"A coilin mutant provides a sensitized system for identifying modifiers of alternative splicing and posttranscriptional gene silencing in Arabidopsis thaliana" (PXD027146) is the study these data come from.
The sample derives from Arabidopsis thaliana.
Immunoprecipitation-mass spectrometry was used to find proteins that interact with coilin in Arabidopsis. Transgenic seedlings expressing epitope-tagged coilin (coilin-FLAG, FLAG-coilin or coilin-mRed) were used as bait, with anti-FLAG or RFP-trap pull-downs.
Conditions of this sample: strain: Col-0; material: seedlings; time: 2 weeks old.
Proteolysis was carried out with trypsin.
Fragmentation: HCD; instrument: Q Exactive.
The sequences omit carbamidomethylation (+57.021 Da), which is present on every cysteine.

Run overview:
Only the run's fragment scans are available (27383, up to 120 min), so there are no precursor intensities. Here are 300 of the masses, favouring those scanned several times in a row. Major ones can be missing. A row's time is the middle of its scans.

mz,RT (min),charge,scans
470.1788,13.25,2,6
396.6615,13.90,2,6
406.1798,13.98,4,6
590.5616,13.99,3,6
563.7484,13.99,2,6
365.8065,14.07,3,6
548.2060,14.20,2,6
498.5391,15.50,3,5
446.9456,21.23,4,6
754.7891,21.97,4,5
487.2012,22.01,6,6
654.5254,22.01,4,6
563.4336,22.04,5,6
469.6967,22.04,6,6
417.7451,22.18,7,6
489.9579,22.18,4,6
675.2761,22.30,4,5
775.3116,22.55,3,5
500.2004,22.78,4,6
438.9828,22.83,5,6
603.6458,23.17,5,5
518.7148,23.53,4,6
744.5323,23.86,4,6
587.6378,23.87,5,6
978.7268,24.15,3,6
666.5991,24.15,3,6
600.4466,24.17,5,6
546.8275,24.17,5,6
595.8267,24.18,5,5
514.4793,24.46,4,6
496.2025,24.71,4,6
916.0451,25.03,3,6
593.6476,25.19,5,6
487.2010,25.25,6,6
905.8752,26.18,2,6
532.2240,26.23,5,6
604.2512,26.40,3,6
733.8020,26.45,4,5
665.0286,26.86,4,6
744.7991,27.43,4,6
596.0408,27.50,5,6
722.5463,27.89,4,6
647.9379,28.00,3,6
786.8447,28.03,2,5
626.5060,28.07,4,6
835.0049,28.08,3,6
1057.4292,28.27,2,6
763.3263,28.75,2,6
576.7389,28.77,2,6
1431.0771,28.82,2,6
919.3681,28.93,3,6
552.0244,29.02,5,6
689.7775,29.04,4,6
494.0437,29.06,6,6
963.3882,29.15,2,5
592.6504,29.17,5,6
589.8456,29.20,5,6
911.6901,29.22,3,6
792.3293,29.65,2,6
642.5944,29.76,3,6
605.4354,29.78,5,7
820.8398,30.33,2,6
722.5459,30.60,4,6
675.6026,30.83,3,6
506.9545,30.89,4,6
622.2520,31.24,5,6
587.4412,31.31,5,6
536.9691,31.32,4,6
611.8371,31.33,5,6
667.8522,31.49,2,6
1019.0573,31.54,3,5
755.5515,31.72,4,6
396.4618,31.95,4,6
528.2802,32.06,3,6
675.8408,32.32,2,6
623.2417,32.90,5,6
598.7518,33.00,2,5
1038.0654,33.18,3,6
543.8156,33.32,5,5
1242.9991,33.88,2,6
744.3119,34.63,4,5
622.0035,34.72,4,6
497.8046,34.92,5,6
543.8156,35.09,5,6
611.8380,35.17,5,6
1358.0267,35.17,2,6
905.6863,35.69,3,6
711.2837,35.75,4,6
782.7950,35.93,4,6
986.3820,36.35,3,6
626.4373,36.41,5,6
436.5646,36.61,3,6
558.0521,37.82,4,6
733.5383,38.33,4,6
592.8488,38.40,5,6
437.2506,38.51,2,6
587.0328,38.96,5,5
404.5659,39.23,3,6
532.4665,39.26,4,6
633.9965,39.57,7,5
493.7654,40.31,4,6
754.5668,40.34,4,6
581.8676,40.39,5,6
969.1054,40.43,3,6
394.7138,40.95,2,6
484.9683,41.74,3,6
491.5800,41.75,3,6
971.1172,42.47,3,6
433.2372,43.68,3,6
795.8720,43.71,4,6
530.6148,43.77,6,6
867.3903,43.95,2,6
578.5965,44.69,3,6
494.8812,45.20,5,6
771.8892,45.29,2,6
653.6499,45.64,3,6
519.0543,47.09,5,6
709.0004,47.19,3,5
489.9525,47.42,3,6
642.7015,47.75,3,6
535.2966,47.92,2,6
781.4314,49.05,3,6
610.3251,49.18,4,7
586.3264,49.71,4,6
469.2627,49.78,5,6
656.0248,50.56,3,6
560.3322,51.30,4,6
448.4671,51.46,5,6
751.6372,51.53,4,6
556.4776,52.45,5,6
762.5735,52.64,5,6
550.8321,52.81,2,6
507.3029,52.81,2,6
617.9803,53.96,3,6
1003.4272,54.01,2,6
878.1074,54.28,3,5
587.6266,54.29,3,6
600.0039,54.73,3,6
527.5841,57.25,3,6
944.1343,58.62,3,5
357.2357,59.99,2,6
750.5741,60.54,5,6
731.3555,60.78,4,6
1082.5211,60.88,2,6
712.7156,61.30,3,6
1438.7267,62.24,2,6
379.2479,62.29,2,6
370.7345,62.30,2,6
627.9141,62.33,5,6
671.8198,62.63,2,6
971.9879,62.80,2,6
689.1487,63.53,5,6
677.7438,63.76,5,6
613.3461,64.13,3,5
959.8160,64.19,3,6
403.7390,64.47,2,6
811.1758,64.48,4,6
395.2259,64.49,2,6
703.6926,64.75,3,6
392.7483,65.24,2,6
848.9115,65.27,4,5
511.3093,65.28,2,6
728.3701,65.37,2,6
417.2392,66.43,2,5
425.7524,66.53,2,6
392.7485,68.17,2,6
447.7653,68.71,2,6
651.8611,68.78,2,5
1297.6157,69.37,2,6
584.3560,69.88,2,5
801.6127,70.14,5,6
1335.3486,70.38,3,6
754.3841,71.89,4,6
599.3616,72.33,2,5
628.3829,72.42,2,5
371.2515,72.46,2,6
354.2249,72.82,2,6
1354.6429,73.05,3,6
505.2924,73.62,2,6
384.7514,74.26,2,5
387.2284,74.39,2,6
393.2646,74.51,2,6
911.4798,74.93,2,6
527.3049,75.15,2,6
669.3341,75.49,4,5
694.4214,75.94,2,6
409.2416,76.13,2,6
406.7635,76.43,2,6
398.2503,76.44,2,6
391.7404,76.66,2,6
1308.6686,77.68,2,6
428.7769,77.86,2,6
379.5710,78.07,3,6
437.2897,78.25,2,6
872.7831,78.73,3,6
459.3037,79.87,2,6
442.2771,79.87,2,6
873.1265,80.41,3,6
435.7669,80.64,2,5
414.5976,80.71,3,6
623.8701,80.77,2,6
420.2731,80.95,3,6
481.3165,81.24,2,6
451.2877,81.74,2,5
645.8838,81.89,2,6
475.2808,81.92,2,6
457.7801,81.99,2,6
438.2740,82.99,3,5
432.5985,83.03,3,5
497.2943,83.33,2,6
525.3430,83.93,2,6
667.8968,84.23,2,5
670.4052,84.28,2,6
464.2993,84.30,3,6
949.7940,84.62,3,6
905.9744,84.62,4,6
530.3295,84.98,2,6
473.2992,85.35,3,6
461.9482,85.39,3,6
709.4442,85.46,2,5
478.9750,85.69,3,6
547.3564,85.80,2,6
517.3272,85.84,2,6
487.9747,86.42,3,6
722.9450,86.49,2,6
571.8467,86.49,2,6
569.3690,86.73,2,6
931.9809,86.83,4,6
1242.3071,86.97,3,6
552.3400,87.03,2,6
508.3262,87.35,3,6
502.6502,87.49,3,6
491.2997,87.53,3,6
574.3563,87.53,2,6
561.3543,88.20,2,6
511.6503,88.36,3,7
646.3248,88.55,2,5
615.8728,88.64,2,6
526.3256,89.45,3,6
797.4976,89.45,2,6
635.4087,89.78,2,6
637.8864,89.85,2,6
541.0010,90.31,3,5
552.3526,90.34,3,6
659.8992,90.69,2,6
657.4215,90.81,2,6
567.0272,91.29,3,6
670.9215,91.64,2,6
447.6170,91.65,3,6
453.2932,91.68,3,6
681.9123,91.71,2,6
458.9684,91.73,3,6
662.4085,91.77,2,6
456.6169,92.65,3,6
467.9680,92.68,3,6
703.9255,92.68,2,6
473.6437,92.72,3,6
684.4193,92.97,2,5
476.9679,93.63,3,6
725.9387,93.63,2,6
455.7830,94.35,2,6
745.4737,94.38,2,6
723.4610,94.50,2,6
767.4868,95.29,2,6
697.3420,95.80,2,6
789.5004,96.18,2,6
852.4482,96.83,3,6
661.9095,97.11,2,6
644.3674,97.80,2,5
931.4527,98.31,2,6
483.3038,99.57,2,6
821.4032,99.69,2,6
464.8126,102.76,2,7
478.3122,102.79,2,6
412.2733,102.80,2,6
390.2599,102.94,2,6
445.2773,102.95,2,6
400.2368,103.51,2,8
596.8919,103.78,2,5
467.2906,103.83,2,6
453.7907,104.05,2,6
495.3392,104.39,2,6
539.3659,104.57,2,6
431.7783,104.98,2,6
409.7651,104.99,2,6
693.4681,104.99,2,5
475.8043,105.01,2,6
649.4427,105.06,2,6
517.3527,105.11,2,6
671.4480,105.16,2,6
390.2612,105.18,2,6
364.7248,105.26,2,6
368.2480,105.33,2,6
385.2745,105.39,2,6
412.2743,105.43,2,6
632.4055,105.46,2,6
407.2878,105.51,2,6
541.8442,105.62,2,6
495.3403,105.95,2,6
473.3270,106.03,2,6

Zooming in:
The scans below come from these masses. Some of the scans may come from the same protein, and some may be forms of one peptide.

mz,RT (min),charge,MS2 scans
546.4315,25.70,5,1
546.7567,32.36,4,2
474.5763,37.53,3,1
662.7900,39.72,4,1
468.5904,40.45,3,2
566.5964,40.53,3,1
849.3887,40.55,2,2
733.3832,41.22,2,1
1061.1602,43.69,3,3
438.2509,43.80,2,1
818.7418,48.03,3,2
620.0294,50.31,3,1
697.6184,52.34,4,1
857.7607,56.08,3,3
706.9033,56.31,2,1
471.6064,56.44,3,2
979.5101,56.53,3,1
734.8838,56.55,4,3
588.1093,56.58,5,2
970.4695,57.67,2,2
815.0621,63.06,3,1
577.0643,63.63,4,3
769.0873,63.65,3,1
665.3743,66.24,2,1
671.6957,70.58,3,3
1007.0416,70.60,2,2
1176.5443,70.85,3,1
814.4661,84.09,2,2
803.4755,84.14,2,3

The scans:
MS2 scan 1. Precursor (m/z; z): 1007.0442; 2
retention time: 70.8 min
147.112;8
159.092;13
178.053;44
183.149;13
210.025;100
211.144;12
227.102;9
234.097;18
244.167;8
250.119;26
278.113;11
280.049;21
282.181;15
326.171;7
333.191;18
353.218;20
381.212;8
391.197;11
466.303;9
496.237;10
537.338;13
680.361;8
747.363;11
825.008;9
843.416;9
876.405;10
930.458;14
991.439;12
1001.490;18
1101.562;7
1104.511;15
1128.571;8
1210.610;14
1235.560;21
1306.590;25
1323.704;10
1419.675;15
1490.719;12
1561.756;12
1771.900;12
Peak identities: y_1 = 147.112, y_2 = 333.191, y_6 = 747.363, y_7 = 876.405, y_8 = 991.439, y_9 = 1104.511, y_10 = 1235.560, y_11 = 1306.590, y_12 = 1419.675, y_13 = 1490.719, y_14 = 1561.756, y_16 = 1771.900, int. PLA = 282.181, int. PLAA = 353.218, int. PLAAL = 466.303, int. PLAALA = 537.338, W immonium = 159.092
Possible peptides:
* IKPLAALAMIDEGELDWK, probability 99%

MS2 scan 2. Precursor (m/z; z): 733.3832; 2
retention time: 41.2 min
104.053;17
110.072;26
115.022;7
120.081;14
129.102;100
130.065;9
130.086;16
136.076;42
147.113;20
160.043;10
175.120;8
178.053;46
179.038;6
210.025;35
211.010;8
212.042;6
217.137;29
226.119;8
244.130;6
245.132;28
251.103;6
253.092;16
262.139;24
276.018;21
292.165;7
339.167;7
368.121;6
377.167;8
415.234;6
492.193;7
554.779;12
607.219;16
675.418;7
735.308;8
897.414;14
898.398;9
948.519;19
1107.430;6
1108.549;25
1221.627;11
Peak identities: y_1 = 147.113, y_6 = 675.418, y_9 = 948.519, y_10 = 1108.549, y_10++ = 554.779, y_11 = 1221.627, b_2 = 245.132, y_1-H2O = 129.102, y_1-NH3 = 130.086, a_2 = 217.137, M immonium = 104.053, F immonium = 120.081
Possible peptides:
* MLICGSEGPFKVK, probability 90%

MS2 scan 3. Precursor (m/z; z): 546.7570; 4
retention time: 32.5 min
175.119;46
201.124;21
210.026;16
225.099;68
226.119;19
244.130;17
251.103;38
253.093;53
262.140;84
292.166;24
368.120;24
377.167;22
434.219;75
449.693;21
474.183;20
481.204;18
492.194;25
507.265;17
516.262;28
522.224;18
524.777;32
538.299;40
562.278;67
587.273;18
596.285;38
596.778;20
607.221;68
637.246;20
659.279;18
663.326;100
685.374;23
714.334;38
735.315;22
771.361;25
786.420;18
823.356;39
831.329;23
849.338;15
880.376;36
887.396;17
Peak identities: y_1 = 175.119, y_3 = 434.219, y_4 = 562.278, y_5 = 663.326, y_6 = 823.356, y_7 = 880.376, b_2 = 225.099, b_9++ = 516.262, b_10-H2O++ = 587.273
Possible peptides:
* SHSVKIYDTCIGCTQCVR, probability 99%

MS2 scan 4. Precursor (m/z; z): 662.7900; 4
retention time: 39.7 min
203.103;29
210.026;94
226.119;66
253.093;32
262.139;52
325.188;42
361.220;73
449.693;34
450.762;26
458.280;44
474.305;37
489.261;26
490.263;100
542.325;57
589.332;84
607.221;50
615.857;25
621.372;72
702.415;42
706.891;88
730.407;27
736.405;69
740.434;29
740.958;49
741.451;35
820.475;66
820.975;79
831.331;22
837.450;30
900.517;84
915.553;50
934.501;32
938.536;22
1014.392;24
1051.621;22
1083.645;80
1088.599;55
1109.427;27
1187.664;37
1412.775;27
Peak identities: y_3 = 361.220, y_4 = 474.305, y_5 = 621.372, y_6 = 736.405, y_7 = 837.450, y_8 = 934.501, a_2 = 203.103
Possible peptides:
* TEDCVGCKRCESACPTDFLSVR as its M+1 isotope, probability 90%

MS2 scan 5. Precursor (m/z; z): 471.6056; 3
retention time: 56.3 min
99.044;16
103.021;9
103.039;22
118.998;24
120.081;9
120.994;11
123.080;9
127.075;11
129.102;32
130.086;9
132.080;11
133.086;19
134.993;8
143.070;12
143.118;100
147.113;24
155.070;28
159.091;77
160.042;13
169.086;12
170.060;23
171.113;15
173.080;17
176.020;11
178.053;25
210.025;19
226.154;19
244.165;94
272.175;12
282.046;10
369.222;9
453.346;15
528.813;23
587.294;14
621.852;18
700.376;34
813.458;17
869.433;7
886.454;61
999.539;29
Peak identities: y_1 = 147.113, y_2 = 244.165, y_9++ = 528.813, y_10++ = 621.852, b_2 = 171.113, y_1-H2O = 129.102, y_1-NH3 = 130.086, y_2-H2O = 226.154, a_2 = 143.118, F immonium = 120.081, W immonium = 159.091
Possible peptides:
* GLWLFRGPEIPK, probability 90%

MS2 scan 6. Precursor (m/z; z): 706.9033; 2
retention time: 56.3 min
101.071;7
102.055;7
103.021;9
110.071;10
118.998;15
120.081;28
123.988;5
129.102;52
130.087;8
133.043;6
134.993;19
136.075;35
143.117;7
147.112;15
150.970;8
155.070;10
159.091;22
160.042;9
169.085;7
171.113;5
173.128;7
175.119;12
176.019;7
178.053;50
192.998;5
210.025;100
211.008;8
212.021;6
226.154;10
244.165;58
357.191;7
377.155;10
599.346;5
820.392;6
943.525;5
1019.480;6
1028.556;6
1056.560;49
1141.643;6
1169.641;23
The same neutral mass as scan 5, in a different charge state and at about the same time. Shared peaks include scan 5's b_2, y_1 and y_2.
Peak identities: y_1 = 147.112, y_2 = 244.165, y_8 = 943.525, b_2 = 171.113, b_3 = 357.191, b_9 = 1056.560, b_10 = 1169.641, y_1-H2O = 129.102, y_1-NH3 = 130.087, y_2-H2O = 226.154, a_2 = 143.117, a_10 = 1141.643, E immonium = 102.055, F immonium = 120.081, W immonium = 159.091
Possible peptides:
* GLWLFRGPEIPK, probability 99%

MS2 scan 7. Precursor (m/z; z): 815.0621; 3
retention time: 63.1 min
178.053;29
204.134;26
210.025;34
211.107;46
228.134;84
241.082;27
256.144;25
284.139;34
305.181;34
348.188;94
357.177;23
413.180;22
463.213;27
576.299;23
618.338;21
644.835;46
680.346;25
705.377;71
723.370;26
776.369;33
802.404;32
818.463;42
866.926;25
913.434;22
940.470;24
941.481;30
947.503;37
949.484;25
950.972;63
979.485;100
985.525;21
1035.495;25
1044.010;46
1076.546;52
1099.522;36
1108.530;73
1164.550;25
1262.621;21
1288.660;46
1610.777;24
Peak identities: y_2 = 204.134, y_4 = 348.188, y_5 = 463.213, y_6 = 576.299, y_7 = 723.370, y_11 = 1288.660, y_11++ = 644.835, y_14++ = 802.404, y_15++ = 866.926, y_17++ = 950.972, y_18++ = 979.485, y_19++ = 1044.010, y_20++ = 1108.530, b_2 = 228.134, b_3 = 357.177, y_19-NH3++ = 1035.495, y_20-H2O++ = 1099.522, b_2-NH3 = 211.107
Possible peptides:
* VQEEGPAESLDYRVFFLDGSGK, probability 99%

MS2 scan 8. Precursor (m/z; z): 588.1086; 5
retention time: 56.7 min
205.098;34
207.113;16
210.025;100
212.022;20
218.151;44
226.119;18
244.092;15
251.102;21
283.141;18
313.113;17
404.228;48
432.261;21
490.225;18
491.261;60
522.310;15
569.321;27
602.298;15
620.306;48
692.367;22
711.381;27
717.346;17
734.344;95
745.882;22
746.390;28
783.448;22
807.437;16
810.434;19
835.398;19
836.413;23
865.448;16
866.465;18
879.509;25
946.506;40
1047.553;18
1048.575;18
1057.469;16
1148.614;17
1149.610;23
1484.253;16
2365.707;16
Peak identities: y_2 = 218.151, y_3 = 404.228, y_4 = 491.261, y_5 = 620.306, y_6 = 734.344, y_7 = 835.398, b_2 = 205.098, b_5 = 490.225, b_14++ = 745.882, b_16++ = 866.465, y_5-H2O = 602.298, y_14-NH3++ = 807.437, int. NE = 244.092, int. PAN = 283.141, b_14++ iso1 = 746.390
Possible peptides:
* FGLGDKPANKDYALKIIQETNESWAK, probability 90%

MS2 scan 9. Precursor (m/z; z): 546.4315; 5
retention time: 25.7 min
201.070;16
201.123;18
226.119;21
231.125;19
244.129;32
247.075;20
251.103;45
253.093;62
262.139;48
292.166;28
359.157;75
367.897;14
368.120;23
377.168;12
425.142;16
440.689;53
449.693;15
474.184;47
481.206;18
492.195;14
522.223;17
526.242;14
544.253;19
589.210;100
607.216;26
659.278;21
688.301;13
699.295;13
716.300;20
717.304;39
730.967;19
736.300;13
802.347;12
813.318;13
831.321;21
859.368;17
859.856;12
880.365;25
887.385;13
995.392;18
Peak identities: nothing assigned
Possible peptides: unknown

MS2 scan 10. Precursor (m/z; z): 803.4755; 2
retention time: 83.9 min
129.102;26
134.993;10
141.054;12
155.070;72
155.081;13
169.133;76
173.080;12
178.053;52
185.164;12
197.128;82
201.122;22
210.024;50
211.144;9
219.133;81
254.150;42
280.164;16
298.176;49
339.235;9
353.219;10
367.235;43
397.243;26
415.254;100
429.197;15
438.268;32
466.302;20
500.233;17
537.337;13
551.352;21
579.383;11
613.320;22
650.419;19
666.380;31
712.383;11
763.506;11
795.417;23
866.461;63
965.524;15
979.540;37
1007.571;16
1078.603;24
Peak identities: y_2 = 219.133, y_4 = 415.254, b_4 = 367.235, b_5 = 466.302, b_6 = 579.383, b_7 = 650.419, b_8 = 763.506, b_10 = 1007.571, b_11 = 1078.603, y_2-H2O = 201.122, y_4-H2O = 397.243, a_2 = 185.164, int. PGV = 254.150, int. PVT-H2O = 280.164, int. PVT = 298.176, int. ALDE = 429.197, int. PGVIA = 438.268, int. PGVIAL = 551.352
Possible peptides:
* VLPGVIALDEAIPVTV, probability 99%

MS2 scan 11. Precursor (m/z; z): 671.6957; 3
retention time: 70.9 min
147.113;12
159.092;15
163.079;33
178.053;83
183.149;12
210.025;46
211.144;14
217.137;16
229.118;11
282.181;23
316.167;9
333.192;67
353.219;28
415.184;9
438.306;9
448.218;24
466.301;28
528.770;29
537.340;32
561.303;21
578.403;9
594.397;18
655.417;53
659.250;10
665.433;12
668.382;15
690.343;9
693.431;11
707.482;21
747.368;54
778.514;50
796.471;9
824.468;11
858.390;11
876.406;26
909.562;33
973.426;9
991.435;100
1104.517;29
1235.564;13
The same neutral mass as scan 1, at another charge and at about the same time. Recurring here: scan 1's y_1, y_2, y_6, y_7, y_8, y_9 and y_10.
Peak identities: y_1 = 147.113, y_2 = 333.192, y_3 = 448.218, y_4 = 561.303, y_5 = 690.343, y_6 = 747.368, y_7 = 876.406, y_8 = 991.435, y_9 = 1104.517, y_10 = 1235.564, b_6 = 594.397, b_7 = 707.482, b_8 = 778.514, b_9 = 909.562, y_2-NH3 = 316.167, y_7-H2O = 858.390, y_8-H2O = 973.426, int. PL-CO = 183.149, int. PL = 211.144, int. ID = 229.118, int. PLA = 282.181, int. PLAA = 353.219, int. IDEG = 415.184, int. PLAAL = 466.301, int. PLAALA = 537.340, W immonium = 159.092
Possible peptides:
* IKPLAALAMIDEGELDWK, probability 99%

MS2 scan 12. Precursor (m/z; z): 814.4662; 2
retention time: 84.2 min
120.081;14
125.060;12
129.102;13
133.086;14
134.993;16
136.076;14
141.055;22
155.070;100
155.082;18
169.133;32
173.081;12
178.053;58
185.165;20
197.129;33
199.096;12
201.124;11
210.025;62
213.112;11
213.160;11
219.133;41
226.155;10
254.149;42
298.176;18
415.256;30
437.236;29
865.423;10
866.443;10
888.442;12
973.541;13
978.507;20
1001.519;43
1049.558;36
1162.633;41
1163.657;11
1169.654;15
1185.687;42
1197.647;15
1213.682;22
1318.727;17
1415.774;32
Peak identities: y_2 = 219.133, y_4 = 415.256, y_8 = 865.423, y_9 = 978.507, y_10 = 1049.558, y_11 = 1162.633, y_13 = 1318.727, y_14 = 1415.774, b_2 = 213.160, b_12 = 1213.682, y_2-H2O = 201.124, a_2 = 185.165, a_12 = 1185.687, int. PGV = 254.149, int. PVT = 298.176
Possible peptides:
* VLPGVIALDEAIPVTV with a sodium ion in place of a proton (+21.982 Da); the site is not settled, probability 90%

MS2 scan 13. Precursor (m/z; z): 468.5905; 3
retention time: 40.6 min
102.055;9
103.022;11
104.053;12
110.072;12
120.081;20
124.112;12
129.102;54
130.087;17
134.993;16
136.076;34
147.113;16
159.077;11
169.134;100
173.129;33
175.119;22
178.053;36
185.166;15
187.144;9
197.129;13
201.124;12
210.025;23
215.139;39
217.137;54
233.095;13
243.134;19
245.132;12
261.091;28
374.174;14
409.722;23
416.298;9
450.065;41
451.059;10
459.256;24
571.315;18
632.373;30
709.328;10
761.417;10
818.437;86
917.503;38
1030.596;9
Peak identities: y_1 = 175.119, y_3 = 416.298, y_5 = 632.373, y_6 = 761.417, y_7 = 818.437, y_7++ = 409.722, y_8 = 917.503, y_8++ = 459.256, y_9 = 1030.596, b_2 = 245.132, b_3 = 374.174, y_10-H2O++ = 571.315, a_2 = 217.137, E immonium = 102.055, M immonium = 104.053
Possible peptides:
* LMELVGESEKLR, probability 99%

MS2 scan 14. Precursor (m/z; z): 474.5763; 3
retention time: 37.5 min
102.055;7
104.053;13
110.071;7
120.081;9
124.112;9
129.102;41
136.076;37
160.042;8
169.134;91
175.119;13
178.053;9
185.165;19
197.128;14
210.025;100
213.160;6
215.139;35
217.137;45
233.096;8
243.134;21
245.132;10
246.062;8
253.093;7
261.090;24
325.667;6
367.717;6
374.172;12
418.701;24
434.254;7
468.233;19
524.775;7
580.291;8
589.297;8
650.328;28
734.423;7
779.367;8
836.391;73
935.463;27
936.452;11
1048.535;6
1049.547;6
Peak identities: y_1 = 175.119, y_3 = 434.254, y_5 = 650.328, y_5++ = 325.667, y_6 = 779.367, y_7 = 836.391, y_7++ = 418.701, y_8 = 935.463, y_8++ = 468.233, y_9 = 1048.535, y_9++ = 524.775, y_10++ = 589.297, b_2 = 245.132, b_3 = 374.172, y_10-H2O++ = 580.291, a_2 = 217.137, E immonium = 102.055, M immonium = 104.053, y_9 iso1 = 1049.547
Possible peptides:
* LMELVGESEKMR, probability 99%

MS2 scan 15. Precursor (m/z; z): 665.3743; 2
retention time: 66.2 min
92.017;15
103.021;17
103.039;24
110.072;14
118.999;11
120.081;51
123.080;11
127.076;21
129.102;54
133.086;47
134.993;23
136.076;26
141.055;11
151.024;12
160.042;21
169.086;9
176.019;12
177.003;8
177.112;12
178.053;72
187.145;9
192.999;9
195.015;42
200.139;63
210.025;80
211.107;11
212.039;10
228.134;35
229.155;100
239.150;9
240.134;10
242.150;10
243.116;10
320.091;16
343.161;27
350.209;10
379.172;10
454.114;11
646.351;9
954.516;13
Peak identities: y_2 = 229.155, b_2 = 228.134, b_3 = 343.161, b_8 = 954.516, b_2-NH3 = 211.107, a_2 = 200.139, F immonium = 120.081
Possible peptides:
* NLDLLQKEFPL, probability 90%

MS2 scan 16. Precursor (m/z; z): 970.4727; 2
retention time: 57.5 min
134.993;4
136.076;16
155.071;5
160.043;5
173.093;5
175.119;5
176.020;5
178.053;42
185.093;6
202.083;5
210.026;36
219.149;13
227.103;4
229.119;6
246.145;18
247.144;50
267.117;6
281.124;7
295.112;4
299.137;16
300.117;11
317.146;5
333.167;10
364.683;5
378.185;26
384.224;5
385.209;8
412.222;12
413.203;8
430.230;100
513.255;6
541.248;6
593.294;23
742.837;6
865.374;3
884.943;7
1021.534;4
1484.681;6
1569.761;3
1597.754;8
Peak identities: y_2 = 173.093, b_13 = 1484.681, b_13++ = 742.837, b_14 = 1597.754, a_14 = 1569.761, Y immonium = 136.076
Possible peptides:
* FSYALSREDTENAILGGP, probability 60%
* another sequence or form, probability 40%

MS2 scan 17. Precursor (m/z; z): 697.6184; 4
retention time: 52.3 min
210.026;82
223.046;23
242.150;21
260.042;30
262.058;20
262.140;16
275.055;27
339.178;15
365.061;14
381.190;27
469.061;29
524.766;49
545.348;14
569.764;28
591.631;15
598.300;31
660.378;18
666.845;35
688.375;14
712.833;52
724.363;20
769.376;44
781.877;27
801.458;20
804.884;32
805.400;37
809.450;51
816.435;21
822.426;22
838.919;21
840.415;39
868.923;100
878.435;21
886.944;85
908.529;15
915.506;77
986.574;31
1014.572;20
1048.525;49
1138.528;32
Peak identities: y_4 = 545.348, y_5 = 660.378, y_11++ = 666.845, y_12++ = 724.363, y_13++ = 781.877, y_15++ = 886.944, y_15+++ = 591.631, b_6 = 688.375, b_7 = 801.458, b_8 = 915.506, b_9 = 1014.572, y_15-NH3++ = 878.435, b_15-NH3++ = 840.415, a_9 = 986.574
Possible peptides:
* VFVRADLNVPLDDNQTITDDTRIR as its M+1 isotope, probability 90%

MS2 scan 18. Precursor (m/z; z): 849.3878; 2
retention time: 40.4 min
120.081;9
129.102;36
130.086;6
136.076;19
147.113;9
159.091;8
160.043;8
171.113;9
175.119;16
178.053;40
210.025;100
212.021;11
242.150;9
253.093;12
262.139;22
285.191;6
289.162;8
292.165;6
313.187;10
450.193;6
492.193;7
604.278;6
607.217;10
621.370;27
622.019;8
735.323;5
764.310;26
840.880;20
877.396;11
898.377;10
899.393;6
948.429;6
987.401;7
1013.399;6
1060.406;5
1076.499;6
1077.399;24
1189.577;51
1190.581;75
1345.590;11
Peak identities: y_1 = 175.119, y_5 = 621.370, b_9 = 1077.399, y_9-H2O = 1076.499, precursor-NH3++ = 840.880, F immonium = 120.081
Possible peptides:
* RCESACPTDFLSVR, probability 60%
* another sequence or form, probability 40%

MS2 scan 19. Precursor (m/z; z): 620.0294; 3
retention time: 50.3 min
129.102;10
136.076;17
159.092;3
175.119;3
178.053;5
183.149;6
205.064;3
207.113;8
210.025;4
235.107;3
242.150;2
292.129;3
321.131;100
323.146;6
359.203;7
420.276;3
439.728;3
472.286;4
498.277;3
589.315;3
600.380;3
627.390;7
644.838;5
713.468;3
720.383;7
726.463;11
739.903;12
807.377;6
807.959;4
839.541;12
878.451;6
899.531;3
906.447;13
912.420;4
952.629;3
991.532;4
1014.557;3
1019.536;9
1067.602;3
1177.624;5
Peak identities: y_5 = 627.390, y_6 = 726.463, y_7 = 839.541, y_7++ = 420.276, y_8 = 952.629, b_7 = 807.377, b_8 = 906.447, b_9 = 1019.536, b_14++ = 807.959, y_1-H2O = 129.102, a_8 = 878.451, a_9 = 991.532
Possible peptides:
* MFLRGDSVIIVLRNPK, probability 90%
Likely also present: YAGM[+15.9949]LQYDGELKLPSR, charge 3, m/z 619.64; its peaks: y_1 = 175.119, b_2 = 235.107, b_3 = 292.129, y_3 = 359.203, y_4 = 472.286, y_5 = 600.380, y_6 = 713.468, y_8 = 899.531, y_9 = 1014.557, y_10 = 1177.624

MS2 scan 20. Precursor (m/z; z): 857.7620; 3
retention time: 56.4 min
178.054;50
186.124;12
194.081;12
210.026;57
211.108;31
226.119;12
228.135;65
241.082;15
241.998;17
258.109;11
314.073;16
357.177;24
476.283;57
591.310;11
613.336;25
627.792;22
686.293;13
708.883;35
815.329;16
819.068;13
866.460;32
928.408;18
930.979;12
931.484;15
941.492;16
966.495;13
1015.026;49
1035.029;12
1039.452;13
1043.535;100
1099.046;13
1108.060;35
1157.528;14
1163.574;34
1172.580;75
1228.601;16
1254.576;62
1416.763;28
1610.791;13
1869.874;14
Relative to scan 7, this peptide measures about 128.10 Da heavier. Recurring here: that scan's b_2 and b_3. Shifted by that mass, divided by the ion's charge: scan 7's y_4 to 476.283 (y_5 here), y_5 to 591.310 (y_6 here), y_11 to 1416.763 (y_12 here), y_11++ to 708.883 (y_12++ here), y_14++ to 866.460 (y_15++ here).
Peak identities: y_5 = 476.283, y_6 = 591.310, y_12 = 1416.763, y_12++ = 708.883, y_15++ = 866.460, y_16++ = 930.979, y_17++ = 966.495, y_18++ = 1015.026, y_19++ = 1043.535, y_20++ = 1108.060, y_21++ = 1172.580, b_2 = 228.135, b_3 = 357.177, y_19-NH3++ = 1035.029, y_20-H2O++ = 1099.046, y_21-H2O++ = 1163.574, b_2-NH3 = 211.108, int. GK = 186.124, int. GPA = 226.119, int. QE = 258.109, y_16++ iso1 = 931.484
Possible peptides:
* VQEEGPAESLDYRVFFLDGSGKK, probability 90%

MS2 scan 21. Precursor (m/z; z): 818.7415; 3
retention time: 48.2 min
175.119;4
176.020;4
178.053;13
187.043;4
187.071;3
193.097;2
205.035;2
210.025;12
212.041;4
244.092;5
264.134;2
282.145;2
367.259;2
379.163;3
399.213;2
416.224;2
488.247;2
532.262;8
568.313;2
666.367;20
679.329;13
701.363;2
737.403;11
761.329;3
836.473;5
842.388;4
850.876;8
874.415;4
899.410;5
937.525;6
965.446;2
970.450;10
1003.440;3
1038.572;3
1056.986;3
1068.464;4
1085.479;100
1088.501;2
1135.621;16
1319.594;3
Peak identities: y_1 = 175.119, y_3 = 399.213, y_6 = 666.367, y_7 = 737.403, y_8 = 836.473, y_9 = 937.525, y_10 = 1038.572, y_11 = 1135.621, y_11++ = 568.313, b_6 = 761.329, b_7 = 874.415, b_11 = 1319.594, b_18-NH3++ = 970.450
Possible peptides:
* [+42.0106]-MKEMQAIETSQPTTVAPAVHSR, probability 99%

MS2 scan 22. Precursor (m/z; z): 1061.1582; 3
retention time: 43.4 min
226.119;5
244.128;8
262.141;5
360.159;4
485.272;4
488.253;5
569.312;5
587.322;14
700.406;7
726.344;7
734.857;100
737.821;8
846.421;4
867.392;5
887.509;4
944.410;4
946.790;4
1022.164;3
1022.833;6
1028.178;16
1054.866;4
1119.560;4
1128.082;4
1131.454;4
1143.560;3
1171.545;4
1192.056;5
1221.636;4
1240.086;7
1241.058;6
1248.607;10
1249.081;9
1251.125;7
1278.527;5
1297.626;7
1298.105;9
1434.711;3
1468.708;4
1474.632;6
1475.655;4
Peak identities: nothing assigned
Possible peptides: no reliable match

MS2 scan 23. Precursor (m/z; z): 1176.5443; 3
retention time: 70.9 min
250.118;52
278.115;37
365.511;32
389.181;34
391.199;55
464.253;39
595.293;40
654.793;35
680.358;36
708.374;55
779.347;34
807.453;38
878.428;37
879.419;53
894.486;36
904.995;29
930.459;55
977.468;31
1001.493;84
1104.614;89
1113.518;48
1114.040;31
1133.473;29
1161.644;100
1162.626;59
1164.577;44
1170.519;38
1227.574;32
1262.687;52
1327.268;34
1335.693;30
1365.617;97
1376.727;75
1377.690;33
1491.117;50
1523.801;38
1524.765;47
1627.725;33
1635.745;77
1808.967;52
Peak identities: y_4 = 464.253, y_5 = 595.293, y_6 = 708.374, y_7 = 807.453, y_8 = 894.486, y_10 = 1104.614, y_11 = 1161.644, y_12 = 1262.687, y_13 = 1376.727, y_14 = 1523.801, y_29++ = 1635.745, b_19++ = 1133.473, y_13-NH3++ = 680.358
Possible peptides:
* [+42.0106]-SKPMEEDTNQGKTEEEEFNTGPLSVLMMSVK, probability 75%
* SK[+42.0106]PMEEDTNQGKTEEEEFNTGPLSVLMMSVK, probability 10%
* another sequence or form, probability 15%
The peaks do not settle the modification site.

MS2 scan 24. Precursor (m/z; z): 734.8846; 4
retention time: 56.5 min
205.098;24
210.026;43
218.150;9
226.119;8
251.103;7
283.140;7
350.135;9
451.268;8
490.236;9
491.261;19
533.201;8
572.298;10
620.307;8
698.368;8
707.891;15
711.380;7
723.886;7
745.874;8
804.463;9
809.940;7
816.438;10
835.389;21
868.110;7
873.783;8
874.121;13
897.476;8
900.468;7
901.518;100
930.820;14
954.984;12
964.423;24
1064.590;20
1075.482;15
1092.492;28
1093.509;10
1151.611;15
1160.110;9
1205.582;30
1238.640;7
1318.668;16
Same neutral mass as scan 8, in a different charge state and at about the same time. Shared peaks include scan 8's b_2, b_5, b_14++, y_2, y_4, y_5 and y_7.
Peak identities: y_2 = 218.150, y_4 = 491.261, y_5 = 620.307, y_7 = 835.389, y_8 = 964.423, y_9 = 1092.492, y_10 = 1205.582, y_11 = 1318.668, y_12++ = 723.886, y_15++ = 897.476, y_16++ = 954.984, y_20++ = 1160.110, y_21+++ = 816.438, y_23+++ = 873.783, b_2 = 205.098, b_5 = 490.236, b_9 = 900.468, b_11++ = 572.298, b_14++ = 745.874, b_15++ = 809.940, b_25+++ = 930.820, y_9-NH3 = 1075.482, y_20-NH3++ = 1151.611, int. PAN = 283.140, int. DYA = 350.135, y_23+++ iso1 = 874.121
Possible peptides:
* FGLGDKPANKDYALKIIQETNESWAK, probability 99%

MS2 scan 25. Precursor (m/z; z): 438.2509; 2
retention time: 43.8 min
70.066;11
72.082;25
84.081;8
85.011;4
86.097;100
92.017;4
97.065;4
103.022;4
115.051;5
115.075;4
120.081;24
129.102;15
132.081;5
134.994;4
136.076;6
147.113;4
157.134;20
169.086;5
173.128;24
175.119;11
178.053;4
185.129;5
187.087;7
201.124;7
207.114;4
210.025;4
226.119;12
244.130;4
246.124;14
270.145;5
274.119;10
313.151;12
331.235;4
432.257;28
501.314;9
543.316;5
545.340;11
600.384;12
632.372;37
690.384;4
Peak identities: y_1 = 175.119, y_4 = 432.257, y_5 = 545.340, y_6 = 632.372, b_2 = 244.130, b_5 = 543.316, b_2-H2O = 226.119, b_3-H2O = 313.151, int. SL-CO = 173.128, int. SL = 201.124, V immonium = 72.082, K-NH3 immonium = 84.081, L/I immonium = 86.097
Possible peptides:
* DKSLVGTR, probability 90%

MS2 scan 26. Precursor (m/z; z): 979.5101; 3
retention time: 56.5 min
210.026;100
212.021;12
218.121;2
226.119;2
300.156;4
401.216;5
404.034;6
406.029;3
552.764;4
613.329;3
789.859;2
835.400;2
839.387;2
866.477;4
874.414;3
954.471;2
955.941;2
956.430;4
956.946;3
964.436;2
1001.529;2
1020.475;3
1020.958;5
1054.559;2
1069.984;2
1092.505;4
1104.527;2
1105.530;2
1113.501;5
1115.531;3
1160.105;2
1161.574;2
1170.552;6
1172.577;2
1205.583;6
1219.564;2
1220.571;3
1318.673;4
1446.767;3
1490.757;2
The same neutral mass as scan 24, in a different charge state and at about the same time. The peaks in common include that scan's y_7, y_8, y_9, y_10, y_11 and y_20++.
Peak identities: y_7 = 835.400, y_8 = 964.436, y_9 = 1092.505, y_10 = 1205.583, y_11 = 1318.673, y_12 = 1446.767, y_20++ = 1160.105, b_14 = 1490.757, b_16++ = 866.477
Possible peptides:
* FGLGDKPANKDYALKIIQETNESWAK, probability 90%

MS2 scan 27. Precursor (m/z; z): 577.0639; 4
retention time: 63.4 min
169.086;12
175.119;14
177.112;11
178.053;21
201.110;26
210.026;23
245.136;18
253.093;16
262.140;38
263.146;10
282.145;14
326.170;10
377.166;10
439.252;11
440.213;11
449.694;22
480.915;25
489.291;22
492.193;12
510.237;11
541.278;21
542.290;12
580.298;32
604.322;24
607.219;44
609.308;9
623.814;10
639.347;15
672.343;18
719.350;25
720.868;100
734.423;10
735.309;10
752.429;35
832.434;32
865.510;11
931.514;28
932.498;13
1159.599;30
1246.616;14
Peak identities: y_1 = 175.119, y_3 = 489.291, y_4 = 604.322, y_5 = 719.350, y_6 = 832.434, y_7 = 931.514, y_9 = 1159.599, y_9++ = 580.298, y_10 = 1246.616, y_10++ = 623.814, y_11++ = 672.343, y_12++ = 720.868, y_12+++ = 480.915, b_6 = 639.347, b_7 = 752.429, b_8 = 865.510, b_7-H2O = 734.423, int. PPS = 282.145, int. PLD = 326.170, int. PLDL = 439.252, int. NPLD = 440.213, int. PPSPM = 510.237, int. PPSPMV = 609.308
Possible peptides:
* AKNPLDLLPPSPMVLDDWKR, probability 99%

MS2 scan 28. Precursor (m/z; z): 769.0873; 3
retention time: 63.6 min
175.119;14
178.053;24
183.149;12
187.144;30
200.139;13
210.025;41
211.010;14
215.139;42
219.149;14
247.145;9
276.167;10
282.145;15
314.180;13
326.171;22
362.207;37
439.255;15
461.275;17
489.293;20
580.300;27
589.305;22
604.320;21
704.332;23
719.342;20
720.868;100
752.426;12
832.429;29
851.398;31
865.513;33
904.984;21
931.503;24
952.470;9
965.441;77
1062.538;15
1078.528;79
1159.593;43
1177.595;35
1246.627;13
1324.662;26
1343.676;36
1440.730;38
The same neutral mass as scan 27, in a different charge state and at about the same time. The peaks in common include scan 27's y_4, y_5, y_6, y_7, y_9, y_9++, y_10 and y_12++.
Peak identities: y_1 = 175.119, y_3 = 489.293, y_4 = 604.320, y_5 = 719.342, y_6 = 832.429, y_7 = 931.503, y_8 = 1062.538, y_9 = 1159.593, y_9++ = 580.300, y_10 = 1246.627, y_11 = 1343.676, y_12 = 1440.730, y_12++ = 720.868, b_2 = 200.139, b_3 = 314.180, b_7 = 752.426, b_8 = 865.513, int. PPS = 282.145, int. PLD = 326.171, int. PLDL = 439.255
Possible peptides:
* AKNPLDLLPPSPMVLDDWKR, probability 99%

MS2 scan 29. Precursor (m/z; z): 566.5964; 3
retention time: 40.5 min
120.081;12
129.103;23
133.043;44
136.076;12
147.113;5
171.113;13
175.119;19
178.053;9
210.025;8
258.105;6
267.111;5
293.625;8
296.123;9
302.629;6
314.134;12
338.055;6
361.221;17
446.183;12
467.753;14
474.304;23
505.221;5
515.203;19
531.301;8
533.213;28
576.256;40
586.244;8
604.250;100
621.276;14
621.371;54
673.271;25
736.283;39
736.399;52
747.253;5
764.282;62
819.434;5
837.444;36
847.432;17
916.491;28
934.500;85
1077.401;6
Peak identities: y_1 = 175.119, y_3 = 361.221, y_4 = 474.304, y_5 = 621.371, y_6 = 736.399, y_7 = 837.444, y_8 = 934.500, y_8++ = 467.753, b_3 = 446.183, b_4 = 533.213, b_4++ = 267.111, b_5 = 604.250, b_5++ = 302.629, b_6 = 764.282, b_9 = 1077.401, y_7-H2O = 819.434, y_8-H2O = 916.491, b_4-H2O = 515.203, b_4-H2O++ = 258.105, b_5-H2O = 586.244, b_5-H2O++ = 293.625, b_6-NH3 = 747.253, a_4 = 505.221, a_5 = 576.256, a_6 = 736.283, int. PTD-H2O = 296.123, int. PTD = 314.134, F immonium = 120.081, C(cam) immonium = 133.043
Possible peptides:
* RCESACPTDFLSVR, probability 99%

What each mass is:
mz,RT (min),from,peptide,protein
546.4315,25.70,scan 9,unassigned,-
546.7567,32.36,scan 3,SHSVKIYDTCIGCTQCVR,psaC
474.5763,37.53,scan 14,LMELVGESEKMR,hypothetical protein (A0A384LIF9)
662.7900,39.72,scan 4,TEDCVGCKRCESACPTDFLSVR as its M+1 isotope,psaC
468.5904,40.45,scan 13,LMELVGESEKLR,a variant or close relative of hypothetical protein (A0A384LIF9)
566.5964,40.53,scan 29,RCESACPTDFLSVR,psaC
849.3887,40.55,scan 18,RCESACPTDFLSVR (uncertain),"psaC, if the peptide is right"
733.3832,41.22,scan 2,MLICGSEGPFKVK,At1g57720 (or a close relative)
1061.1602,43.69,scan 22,unassigned,-
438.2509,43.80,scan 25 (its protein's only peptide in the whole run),DKSLVGTR,Uncharacterized protein (A0A178VQ21) (rests on one peptide)
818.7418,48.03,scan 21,[+42.0106]-MKEMQAIETSQPTTVAPAVHSR,hypothetical protein (A0A384LIF9)
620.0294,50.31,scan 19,MFLRGDSVIIVLRNPK,Small nuclear ribonucleoprotein Sm D2 (Q8RUH0)
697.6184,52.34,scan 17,VFVRADLNVPLDDNQTITDDTRIR as its M+1 isotope,PGK1
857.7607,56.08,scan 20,VQEEGPAESLDYRVFFLDGSGKK,PPA6
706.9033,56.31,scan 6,GLWLFRGPEIPK,At1g57720 (or a close relative)
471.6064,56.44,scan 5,GLWLFRGPEIPK,At1g57720 (or a close relative)
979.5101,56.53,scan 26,FGLGDKPANKDYALKIIQETNESWAK,PPA6
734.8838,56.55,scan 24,FGLGDKPANKDYALKIIQETNESWAK,PPA6
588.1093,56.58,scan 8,FGLGDKPANKDYALKIIQETNESWAK,PPA6
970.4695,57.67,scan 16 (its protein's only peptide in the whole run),FSYALSREDTENAILGGP (uncertain),"MNB8.2, if the peptide is right (rests on one peptide)"
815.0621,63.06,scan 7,VQEEGPAESLDYRVFFLDGSGK,PPA6
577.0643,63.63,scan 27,AKNPLDLLPPSPMVLDDWKR,At1g57720 (or a close relative)
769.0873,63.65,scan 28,AKNPLDLLPPSPMVLDDWKR,At1g57720 (or a close relative)
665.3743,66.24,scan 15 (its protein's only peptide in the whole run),NLDLLQKEFPL,PEX5 (rests on one peptide)
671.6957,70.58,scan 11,IKPLAALAMIDEGELDWK,PPA6
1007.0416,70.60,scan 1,IKPLAALAMIDEGELDWK,PPA6
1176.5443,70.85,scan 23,[+42.0106]-SKPMEEDTNQGKTEEEEFNTGPLSVLMMSVK (site uncertain),Small nuclear ribonucleoprotein Sm D2 (Q8RUH0)
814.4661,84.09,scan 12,VLPGVIALDEAIPVTV + a sodium ion in place of a proton (+21.982 Da) (site open),PGK1
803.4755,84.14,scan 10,VLPGVIALDEAIPVTV,PGK1

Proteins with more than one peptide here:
- Scans 1, 7, 8, 11, 20, 24 and 26: 4 peptides of Soluble inorganic pyrophosphatase 6, chloroplastic (PPA6, Q9LXC9). These scans cover residues 67-89, 195-212 and 261-286 of its 300 residues.
- Scans 2, 5, 6, 27 and 28: 3 peptides of Probable elongation factor 1-gamma 2 (At1g57720, Q9FVT2). These scans cover residues 253-272 and 339-363 of its 413 residues. Each could also come from a close relative.
- Scans 3, 4 and 29: 3 peptides of Photosystem I iron-sulfur center (psaC, P62090). These scans cover residues 2-19 and 45-66 of its 81 residues. Scan 18 may belong here too.
- Scans 10, 12 and 17: 2 peptides of Phosphoglycerate kinase 1, chloroplastic (PGK1, Q9LD57). These scans cover residues 95-118 and 466-481 of its 481 residues.
- Scans 13, 14 and 21: 3 peptides of hypothetical protein (AXX17_At3g09680, A0A384LIF9) or of its close relatives.
- Scans 19 and 23: 2 peptides of Small nuclear ribonucleoprotein Sm D2 (At2g47640, Q8RUH0). These scans cover residues 2-32 and 94-109 of its 109 residues.